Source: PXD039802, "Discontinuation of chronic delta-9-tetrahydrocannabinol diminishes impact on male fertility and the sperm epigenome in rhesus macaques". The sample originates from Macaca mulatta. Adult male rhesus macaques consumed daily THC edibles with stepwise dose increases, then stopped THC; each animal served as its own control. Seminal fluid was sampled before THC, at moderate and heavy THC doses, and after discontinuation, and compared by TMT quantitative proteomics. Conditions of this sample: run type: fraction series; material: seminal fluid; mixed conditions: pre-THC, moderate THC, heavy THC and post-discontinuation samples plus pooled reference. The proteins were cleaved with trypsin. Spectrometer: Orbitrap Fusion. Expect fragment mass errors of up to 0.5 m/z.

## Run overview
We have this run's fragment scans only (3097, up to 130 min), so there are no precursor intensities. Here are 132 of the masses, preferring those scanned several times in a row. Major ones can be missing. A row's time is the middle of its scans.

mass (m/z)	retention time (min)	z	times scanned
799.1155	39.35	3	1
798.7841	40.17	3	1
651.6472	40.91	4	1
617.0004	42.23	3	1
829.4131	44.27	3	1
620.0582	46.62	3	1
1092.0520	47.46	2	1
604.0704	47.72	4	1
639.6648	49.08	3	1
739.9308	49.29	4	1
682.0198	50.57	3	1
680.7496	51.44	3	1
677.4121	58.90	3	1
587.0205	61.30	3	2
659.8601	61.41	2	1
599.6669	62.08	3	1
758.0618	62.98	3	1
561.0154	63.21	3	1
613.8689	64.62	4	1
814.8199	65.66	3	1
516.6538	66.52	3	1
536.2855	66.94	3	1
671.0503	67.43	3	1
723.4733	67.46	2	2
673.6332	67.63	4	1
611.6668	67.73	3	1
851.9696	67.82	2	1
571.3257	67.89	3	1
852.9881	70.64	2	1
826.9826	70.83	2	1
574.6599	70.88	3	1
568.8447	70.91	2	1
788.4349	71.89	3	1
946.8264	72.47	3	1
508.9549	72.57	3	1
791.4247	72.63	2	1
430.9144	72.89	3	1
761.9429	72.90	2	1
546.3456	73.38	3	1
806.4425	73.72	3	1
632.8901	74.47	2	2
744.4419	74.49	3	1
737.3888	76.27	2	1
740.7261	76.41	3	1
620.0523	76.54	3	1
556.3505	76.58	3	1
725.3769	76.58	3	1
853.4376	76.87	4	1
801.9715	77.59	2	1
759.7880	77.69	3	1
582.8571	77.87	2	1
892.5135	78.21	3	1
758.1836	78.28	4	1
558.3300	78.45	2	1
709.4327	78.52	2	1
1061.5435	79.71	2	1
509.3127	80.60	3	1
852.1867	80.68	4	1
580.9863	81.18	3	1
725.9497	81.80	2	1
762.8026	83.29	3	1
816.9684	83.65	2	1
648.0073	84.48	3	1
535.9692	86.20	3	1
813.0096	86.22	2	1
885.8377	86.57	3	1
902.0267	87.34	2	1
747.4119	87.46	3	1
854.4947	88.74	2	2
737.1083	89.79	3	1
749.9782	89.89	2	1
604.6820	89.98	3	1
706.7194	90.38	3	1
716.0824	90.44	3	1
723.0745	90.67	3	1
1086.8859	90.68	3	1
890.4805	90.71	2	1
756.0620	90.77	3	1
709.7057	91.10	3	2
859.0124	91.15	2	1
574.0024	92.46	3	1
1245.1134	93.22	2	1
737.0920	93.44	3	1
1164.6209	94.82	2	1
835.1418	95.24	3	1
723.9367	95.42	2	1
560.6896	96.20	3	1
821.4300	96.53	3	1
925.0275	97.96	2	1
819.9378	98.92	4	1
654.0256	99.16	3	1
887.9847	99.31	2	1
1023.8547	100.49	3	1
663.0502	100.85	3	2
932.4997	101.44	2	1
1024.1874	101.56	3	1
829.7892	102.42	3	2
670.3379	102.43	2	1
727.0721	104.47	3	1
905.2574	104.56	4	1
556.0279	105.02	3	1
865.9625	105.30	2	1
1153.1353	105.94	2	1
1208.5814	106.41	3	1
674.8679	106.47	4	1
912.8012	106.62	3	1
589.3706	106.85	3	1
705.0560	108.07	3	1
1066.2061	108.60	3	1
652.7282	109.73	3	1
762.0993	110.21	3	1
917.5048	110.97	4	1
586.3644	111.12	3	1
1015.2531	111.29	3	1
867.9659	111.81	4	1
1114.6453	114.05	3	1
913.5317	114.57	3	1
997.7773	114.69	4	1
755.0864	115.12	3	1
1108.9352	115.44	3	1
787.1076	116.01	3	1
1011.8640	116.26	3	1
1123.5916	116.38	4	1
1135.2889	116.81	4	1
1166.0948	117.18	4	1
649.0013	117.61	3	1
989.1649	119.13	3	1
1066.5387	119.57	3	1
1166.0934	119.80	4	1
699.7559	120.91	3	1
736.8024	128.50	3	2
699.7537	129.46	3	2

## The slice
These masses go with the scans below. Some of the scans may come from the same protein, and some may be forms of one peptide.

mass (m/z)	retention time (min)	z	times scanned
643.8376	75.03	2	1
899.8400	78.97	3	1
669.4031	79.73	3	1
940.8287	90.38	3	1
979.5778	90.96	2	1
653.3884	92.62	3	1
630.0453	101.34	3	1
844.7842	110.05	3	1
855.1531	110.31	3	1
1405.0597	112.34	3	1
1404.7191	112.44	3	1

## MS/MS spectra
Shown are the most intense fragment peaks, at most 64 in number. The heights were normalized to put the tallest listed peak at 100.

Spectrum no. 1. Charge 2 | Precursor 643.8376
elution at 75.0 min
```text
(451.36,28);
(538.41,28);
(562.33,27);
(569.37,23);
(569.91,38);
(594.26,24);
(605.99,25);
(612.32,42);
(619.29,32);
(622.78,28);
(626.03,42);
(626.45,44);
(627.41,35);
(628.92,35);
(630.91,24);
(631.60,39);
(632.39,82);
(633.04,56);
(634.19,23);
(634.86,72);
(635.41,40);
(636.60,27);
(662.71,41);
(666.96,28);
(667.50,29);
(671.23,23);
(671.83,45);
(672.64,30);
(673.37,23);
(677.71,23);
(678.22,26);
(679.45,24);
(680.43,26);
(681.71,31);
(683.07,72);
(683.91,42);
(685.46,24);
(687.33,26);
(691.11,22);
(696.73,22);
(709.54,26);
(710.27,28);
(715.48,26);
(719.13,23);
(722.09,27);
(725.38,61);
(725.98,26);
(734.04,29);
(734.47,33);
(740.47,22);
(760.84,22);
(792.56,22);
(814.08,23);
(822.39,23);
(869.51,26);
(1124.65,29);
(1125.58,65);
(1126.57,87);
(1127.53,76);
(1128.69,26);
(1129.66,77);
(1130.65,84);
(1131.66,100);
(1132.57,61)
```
First choice: [+304.2071]-C[+57.0215]FISGWGR 45%
Assigned peaks:
562.33 → y(5)
594.26 → b(2)-18
612.32 → b(2)
634.86 → parent-18^2
725.38 → b(3)
822.39 → y(7)
869.51 → b(5)

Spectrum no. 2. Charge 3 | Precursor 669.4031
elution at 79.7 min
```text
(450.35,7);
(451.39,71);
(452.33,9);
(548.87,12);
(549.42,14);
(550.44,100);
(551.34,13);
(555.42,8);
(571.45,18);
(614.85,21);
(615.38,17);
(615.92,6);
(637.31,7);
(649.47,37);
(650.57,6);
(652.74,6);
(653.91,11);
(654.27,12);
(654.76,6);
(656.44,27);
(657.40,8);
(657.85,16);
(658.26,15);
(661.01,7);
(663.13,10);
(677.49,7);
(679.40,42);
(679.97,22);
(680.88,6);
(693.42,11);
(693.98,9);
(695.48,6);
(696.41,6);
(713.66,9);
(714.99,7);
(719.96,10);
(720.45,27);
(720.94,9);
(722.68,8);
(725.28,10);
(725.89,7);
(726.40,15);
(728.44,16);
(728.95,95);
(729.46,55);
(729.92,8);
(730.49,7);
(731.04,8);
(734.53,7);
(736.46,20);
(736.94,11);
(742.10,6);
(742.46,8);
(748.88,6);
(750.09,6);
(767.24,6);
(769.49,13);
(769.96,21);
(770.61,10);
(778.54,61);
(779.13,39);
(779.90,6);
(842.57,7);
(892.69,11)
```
First choice: [+304.2071]-LHTPLTFNEVVK[+304.2071] 99%
Assigned peaks:
451.39 → y(1)
452.33 → y(1) isotope
548.87 → b(7)-18^2
550.44 → y(2)
551.34 → y(2) isotope
555.42 → b(2)
614.85 → b(8)^2
649.47 → y(3)
650.57 → y(3) isotope
656.44 → b(3)
657.40 → b(3) isotope
679.40 → b(9)^2
726.40 → y(10)^2
728.95 → b(10)^2
778.54 → y(4)
892.69 → y(5)

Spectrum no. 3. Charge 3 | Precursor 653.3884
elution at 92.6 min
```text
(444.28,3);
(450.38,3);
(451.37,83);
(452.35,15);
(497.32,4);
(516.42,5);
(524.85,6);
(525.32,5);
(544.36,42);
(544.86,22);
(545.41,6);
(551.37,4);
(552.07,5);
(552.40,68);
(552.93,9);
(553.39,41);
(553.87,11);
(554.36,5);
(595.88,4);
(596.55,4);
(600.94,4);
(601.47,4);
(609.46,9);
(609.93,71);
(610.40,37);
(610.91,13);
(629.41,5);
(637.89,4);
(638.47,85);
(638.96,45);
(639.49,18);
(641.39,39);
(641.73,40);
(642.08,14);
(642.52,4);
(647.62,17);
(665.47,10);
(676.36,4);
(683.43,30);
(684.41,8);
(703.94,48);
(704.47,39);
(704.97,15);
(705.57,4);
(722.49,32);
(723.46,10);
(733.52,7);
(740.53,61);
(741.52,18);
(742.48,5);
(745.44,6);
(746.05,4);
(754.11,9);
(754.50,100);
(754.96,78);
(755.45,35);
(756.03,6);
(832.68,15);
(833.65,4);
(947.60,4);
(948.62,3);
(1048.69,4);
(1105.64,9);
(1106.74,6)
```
First choice: [+304.2071]-TLTLVDTGIGMTK[+304.2071] 50% / [+304.2071]-TLTIVDTGIGMTK[+304.2071] 50%
Assigned peaks (first sequence):
451.37 → y(1)
452.35 → y(1) isotope
524.85 → b(7)^2
544.36 → b(8)-18^2
552.40 → y(2)
600.94 → b(9)-18^2
609.93 → b(9)^2
629.41 → b(10)-18^2
638.47 → b(10)^2
647.62 → parent-18^3
665.47 → y(3)-18
683.43 → y(3)
684.41 → y(3) isotope
703.94 → b(11)^2
733.52 → b(4)
740.53 → y(4)
741.52 → y(4) isotope
745.44 → b(12)-18^2
754.50 → b(12)^2
832.68 → b(5)
833.65 → b(5) isotope
947.60 → b(6)
948.62 → b(6) isotope
1048.69 → b(7)
1105.64 → b(8)
1106.74 → b(8) isotope

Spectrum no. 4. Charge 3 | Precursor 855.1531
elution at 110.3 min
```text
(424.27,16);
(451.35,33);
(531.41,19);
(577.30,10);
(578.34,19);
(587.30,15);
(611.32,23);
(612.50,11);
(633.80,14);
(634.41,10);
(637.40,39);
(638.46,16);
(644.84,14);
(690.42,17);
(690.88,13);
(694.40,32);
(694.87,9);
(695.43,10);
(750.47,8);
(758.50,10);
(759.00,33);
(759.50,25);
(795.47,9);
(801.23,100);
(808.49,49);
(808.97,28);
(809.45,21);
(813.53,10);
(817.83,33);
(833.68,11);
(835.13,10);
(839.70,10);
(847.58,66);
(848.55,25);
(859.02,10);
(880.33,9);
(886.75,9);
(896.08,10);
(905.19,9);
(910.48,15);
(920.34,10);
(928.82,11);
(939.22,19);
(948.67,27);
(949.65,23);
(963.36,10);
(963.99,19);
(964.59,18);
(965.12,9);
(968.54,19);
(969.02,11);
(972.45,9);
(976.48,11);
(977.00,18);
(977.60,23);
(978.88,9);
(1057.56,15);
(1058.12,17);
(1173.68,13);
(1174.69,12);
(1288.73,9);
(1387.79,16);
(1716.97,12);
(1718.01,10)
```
First choice: [+304.2071]-LIC[+57.0215]GPNTIDVEVTPIWK[+304.2071] 99%
Assigned peaks:
424.27 → y(4)^2
451.35 → y(1)
531.41 → b(2)
578.34 → b(8)-18^2
587.30 → b(8)^2
637.40 → y(2)
644.84 → b(9)^2
694.40 → b(10)^2
750.47 → y(3)
759.00 → b(11)^2
808.49 → b(12)^2
847.58 → y(4)
848.55 → y(4) isotope
859.02 → b(13)^2
948.67 → y(5)
963.99 → b(15)^2
1057.56 → b(16)^2
1173.68 → b(8)
1174.69 → b(8) isotope
1288.73 → b(9)
1387.79 → b(10)
1716.97 → b(13)
1718.01 → b(13) isotope

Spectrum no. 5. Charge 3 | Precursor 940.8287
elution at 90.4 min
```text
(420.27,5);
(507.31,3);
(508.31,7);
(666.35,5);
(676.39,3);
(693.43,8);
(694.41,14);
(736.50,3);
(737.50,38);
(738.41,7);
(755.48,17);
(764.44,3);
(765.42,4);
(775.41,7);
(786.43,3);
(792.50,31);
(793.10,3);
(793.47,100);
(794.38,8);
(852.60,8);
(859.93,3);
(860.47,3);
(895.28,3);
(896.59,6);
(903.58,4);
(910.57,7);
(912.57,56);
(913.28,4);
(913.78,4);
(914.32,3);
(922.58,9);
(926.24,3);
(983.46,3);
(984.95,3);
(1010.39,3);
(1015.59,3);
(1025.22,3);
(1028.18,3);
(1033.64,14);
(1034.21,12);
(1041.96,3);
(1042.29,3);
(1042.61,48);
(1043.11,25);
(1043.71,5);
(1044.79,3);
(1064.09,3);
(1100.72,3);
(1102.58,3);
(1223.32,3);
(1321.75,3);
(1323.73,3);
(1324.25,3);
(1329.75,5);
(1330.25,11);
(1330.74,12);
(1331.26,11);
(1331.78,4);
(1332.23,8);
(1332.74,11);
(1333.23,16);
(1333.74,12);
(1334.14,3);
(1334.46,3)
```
First choice: [+304.2071]-AYTDLSRPYSLFSYN[+0.9840]TQGK[+304.2071] 80% / [+304.2071]-AYTDLSRPYSLFSYNTQ[+0.9840]GK[+304.2071] 10%
Assigned peaks (first sequence):
737.50 → y(4)
738.41 → y(4) isotope
755.48 → b(4)
852.60 → y(5)
903.58 → b(13)^2
1015.59 → y(6)
1033.64 → y(15)^2 or b(15)-18^2
1042.61 → b(15)^2
1102.58 → y(7)
1223.32 → y(18)^2

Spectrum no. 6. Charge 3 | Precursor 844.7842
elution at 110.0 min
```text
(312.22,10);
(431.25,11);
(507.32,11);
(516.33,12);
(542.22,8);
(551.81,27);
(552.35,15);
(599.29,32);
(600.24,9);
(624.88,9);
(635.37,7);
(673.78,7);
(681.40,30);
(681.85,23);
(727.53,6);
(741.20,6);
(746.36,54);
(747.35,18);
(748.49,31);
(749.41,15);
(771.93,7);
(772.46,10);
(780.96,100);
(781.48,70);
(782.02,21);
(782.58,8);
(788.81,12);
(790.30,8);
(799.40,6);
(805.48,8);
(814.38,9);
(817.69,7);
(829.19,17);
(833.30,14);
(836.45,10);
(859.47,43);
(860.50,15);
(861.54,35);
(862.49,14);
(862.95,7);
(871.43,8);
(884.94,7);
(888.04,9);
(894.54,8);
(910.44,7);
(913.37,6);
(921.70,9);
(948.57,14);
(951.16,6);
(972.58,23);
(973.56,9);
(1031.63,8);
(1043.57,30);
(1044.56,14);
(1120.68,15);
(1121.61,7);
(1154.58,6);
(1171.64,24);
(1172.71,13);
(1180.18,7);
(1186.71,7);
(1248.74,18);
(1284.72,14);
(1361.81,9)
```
First choice: [+304.2071]-GEGSLLSTAQLQALLFGDDHR 99%
Assigned peaks:
312.22 → y(2)
542.22 → y(4)
599.29 → y(5)
600.24 → y(5) isotope
624.88 → b(10)^2
635.37 → b(4)
681.40 → b(11)^2
746.36 → y(6)
747.35 → y(6) isotope
748.49 → b(5)
749.41 → b(5) isotope
771.93 → b(13)-18^2
780.96 → b(13)^2
836.45 → y(15)^2
859.47 → y(7)
860.50 → y(7) isotope
861.54 → b(6)
862.49 → b(6) isotope
948.57 → b(7)
972.58 → y(8)
973.56 → y(8) isotope
1031.63 → b(8)-18
1043.57 → y(9)
1044.56 → y(9) isotope
1120.68 → b(9)
1121.61 → b(9) isotope
1154.58 → y(10)-17
1171.64 → y(10)
1172.71 → y(10) isotope
1248.74 → b(10)
1284.72 → y(11)
1361.81 → b(11)

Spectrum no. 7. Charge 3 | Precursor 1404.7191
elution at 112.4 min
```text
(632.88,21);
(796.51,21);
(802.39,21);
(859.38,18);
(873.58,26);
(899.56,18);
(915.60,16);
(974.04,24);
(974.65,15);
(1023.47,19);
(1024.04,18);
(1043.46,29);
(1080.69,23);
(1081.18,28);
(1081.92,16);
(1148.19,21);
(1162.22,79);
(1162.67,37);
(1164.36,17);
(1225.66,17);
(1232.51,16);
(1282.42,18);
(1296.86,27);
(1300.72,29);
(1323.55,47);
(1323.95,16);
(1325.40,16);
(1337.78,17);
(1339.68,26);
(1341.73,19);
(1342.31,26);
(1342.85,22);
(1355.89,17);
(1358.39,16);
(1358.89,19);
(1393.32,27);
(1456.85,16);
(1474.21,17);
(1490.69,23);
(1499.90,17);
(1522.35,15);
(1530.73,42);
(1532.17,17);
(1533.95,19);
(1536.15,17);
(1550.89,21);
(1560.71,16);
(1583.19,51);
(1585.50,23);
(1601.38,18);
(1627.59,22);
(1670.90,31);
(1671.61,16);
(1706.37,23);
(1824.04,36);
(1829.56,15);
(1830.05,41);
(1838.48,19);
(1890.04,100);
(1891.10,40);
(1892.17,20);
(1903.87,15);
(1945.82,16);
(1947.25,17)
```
First choice: [+304.2071]-SYPFVLSANLHGGSLVVNYPFDDDEQGLATYSK[+304.2071] 90%
Assigned peaks:
802.39 → y(4)
873.58 → y(5)
974.04 → b(16)^2
1023.47 → b(17)^2
1043.46 → y(7)
1080.69 → b(18)^2 or b(7)-18
1162.22 → b(19)^2
1300.72 → y(9)
1341.73 → b(22)^2
1522.35 → y(25)^2
1530.73 → y(11)
1533.95 → b(11)
1585.50 → b(26)^2
1601.38 → y(27)^2
1890.04 → y(14)
1891.10 → y(14) isotope
1947.25 → b(16)

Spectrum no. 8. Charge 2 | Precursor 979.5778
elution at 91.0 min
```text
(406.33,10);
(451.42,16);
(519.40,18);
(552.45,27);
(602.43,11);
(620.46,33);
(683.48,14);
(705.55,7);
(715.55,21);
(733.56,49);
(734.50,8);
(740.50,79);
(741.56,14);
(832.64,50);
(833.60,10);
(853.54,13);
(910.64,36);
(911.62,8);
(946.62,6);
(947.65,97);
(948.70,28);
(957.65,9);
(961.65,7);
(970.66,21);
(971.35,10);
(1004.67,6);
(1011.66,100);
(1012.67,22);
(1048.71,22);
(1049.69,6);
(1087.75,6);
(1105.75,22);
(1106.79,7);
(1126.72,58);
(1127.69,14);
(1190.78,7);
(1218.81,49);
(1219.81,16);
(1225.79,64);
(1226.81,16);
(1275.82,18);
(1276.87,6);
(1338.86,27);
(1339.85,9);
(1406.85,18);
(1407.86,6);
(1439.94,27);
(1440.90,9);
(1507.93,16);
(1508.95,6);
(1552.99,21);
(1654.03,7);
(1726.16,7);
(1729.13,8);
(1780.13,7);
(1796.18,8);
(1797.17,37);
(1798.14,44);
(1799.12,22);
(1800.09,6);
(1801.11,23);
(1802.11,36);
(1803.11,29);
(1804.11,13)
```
First choice: [+304.2071]-TLTLVDTGIGMTK[+304.2071] 50% / [+304.2071]-TLTIVDTGIGMTK[+304.2071] 50%
Assigned peaks (first sequence):
406.33 → b(1)
451.42 → y(1)
519.40 → b(2)
552.45 → y(2)
602.43 → b(3)-18
620.46 → b(3)
683.48 → y(3)
705.55 → a(4)
715.55 → b(4)-18
733.56 → b(4)
734.50 → b(4) isotope
740.50 → y(4)
741.56 → y(4) isotope
832.64 → b(5)
833.60 → b(5) isotope
853.54 → y(5)
910.64 → y(6)
911.62 → y(6) isotope
947.65 → b(6)
948.70 → b(6) isotope
970.66 → parent-18^2
1011.66 → y(7)
1012.67 → y(7) isotope
1048.71 → b(7)
1049.69 → b(7) isotope
1087.75 → b(8)-18
1105.75 → b(8)
1106.79 → b(8) isotope
1126.72 → y(8)
1127.69 → y(8) isotope
1190.78 → a(9)
1218.81 → b(9)
1219.81 → b(9) isotope
1225.79 → y(9)
1226.81 → y(9) isotope
1275.82 → b(10)
1276.87 → b(10) isotope
1338.86 → y(10)
1339.85 → y(10) isotope
1406.85 → b(11)
1407.86 → b(11) isotope
1439.94 → y(11)
1440.90 → y(11) isotope
1507.93 → b(12)
1508.95 → b(12) isotope
1552.99 → y(12)

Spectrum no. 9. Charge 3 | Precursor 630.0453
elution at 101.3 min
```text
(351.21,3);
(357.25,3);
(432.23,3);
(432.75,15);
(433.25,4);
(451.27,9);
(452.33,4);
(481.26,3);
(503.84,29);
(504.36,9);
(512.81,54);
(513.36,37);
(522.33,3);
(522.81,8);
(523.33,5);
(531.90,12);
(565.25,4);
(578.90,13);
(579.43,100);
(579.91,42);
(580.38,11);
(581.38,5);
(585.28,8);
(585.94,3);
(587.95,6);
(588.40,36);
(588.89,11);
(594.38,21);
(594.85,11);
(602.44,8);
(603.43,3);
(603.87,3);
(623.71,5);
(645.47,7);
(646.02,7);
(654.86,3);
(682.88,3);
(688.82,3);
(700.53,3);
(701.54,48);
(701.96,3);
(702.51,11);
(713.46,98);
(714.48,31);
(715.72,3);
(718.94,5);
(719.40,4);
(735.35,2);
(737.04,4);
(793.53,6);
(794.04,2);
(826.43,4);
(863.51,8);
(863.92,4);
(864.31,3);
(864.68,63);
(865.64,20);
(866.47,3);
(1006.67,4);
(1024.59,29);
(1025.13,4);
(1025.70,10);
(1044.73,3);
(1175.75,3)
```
First choice: unidentified

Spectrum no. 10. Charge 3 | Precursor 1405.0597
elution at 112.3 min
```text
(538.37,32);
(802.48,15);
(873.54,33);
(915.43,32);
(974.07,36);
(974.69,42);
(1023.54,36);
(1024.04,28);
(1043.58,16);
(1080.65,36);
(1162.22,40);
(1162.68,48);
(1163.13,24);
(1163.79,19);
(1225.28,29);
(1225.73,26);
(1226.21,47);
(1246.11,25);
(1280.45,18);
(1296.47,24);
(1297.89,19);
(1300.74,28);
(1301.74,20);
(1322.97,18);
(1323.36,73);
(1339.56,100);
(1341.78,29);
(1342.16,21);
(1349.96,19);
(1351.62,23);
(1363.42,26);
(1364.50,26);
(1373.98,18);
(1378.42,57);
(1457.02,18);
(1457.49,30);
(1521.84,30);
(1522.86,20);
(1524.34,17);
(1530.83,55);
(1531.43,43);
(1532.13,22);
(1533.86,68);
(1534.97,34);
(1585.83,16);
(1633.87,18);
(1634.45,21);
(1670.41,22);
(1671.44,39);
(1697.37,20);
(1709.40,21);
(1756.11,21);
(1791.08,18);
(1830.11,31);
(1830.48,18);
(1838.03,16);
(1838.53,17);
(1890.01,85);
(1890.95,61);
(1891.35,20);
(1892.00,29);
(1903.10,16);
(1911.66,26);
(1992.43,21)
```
First choice: [+304.2071]-SYPFVLSANLHGGSLVVNYPFDDDEQGLATYSK[+304.2071] with an M+1 precursor 75% / [+304.2071]-SYPFVLSANLHGGSLVVN[+0.9840]YPFDDDEQGLATYSK[+304.2071] 5%
Assigned peaks (first sequence):
538.37 → y(2)
802.48 → y(4)
873.54 → y(5)
974.07 → b(16)^2
1023.54 → b(17)^2
1043.58 → y(7)
1080.65 → b(18)^2 or b(7)-18
1162.22 → b(19)^2
1300.74 → y(9)
1301.74 → y(9) isotope
1341.78 → b(22)^2
1457.02 → b(24)^2
1530.83 → y(11)
1533.86 → b(11)
1534.97 → b(11) isotope
1670.41 → b(28)^2
1838.03 → b(31)^2
1890.01 → y(14)
1890.95 → y(14) isotope

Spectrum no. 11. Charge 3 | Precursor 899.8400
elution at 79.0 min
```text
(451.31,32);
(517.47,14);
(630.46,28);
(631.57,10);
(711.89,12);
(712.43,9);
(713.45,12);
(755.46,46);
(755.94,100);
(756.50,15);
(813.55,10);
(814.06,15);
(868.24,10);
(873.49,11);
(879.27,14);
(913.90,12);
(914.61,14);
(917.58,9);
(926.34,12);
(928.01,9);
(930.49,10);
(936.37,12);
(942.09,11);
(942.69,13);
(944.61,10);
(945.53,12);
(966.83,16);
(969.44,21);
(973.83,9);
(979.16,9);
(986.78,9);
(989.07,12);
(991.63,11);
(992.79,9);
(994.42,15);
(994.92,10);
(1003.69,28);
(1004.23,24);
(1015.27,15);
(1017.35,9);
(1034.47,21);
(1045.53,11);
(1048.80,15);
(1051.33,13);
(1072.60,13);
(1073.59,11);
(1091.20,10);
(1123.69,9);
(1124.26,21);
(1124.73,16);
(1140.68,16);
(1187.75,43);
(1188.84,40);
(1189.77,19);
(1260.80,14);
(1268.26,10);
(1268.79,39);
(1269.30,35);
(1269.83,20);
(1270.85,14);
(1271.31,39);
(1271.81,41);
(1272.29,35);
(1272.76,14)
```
First choice: [+304.2071]-IVLGQEQ[+0.9840]DSYGGK[+304.2071]FDK[+304.2071] 25%
Assigned peaks:
451.31 → y(1)
517.47 → b(2)
630.46 → b(3)
631.57 → b(3) isotope
713.45 → y(3)
755.46 → y(8)^2
942.09 → y(11)^2
944.61 → b(6)
1034.47 → y(13)^2
1091.20 → y(14)^2
1124.26 → b(15)^2
1140.68 → y(15)^2

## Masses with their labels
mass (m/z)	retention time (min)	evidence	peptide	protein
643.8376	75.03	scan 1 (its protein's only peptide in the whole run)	[+304.2071]-C[+57.0215]FISGWGR (only a guess)	TMPRSS12, if the peptide is right (rests on one peptide)
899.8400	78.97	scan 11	[+304.2071]-IVLGQEQ[+0.9840]DSYGGK[+304.2071]FDK[+304.2071] (only a guess)	APCS, if the peptide is right
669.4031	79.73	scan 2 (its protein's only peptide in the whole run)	[+304.2071]-LHTPLTFNEVVK[+304.2071]	TMPRSS2 (rests on one peptide)
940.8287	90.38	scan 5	[+304.2071]-AYTDLSRPYSLFSYN[+0.9840]TQGK[+304.2071] (site uncertain)	APCS
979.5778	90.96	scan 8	[+304.2071]-TLTLVDTGIGMTK[+304.2071] (I or L uncertain)	HSP90AA1
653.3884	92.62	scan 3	[+304.2071]-TLTLVDTGIGMTK[+304.2071] (I or L uncertain)	HSP90AA1
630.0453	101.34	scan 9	unlabelled	-
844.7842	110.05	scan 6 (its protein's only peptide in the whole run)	[+304.2071]-GEGSLLSTAQLQALLFGDDHR	AMH (rests on one peptide)
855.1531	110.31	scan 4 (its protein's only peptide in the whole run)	[+304.2071]-LIC[+57.0215]GPNTIDVEVTPIWK[+304.2071]	ATP13A4 (rests on one peptide)
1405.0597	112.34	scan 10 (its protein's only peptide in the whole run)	[+304.2071]-SYPFVLSANLHGGSLVVNYPFDDDEQGLATYSK[+304.2071] with an M+1 precursor (uncertain)	CPD, if the peptide is right (rests on one peptide)
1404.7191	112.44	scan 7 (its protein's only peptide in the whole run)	[+304.2071]-SYPFVLSANLHGGSLVVNYPFDDDEQGLATYSK[+304.2071]	CPD (rests on one peptide)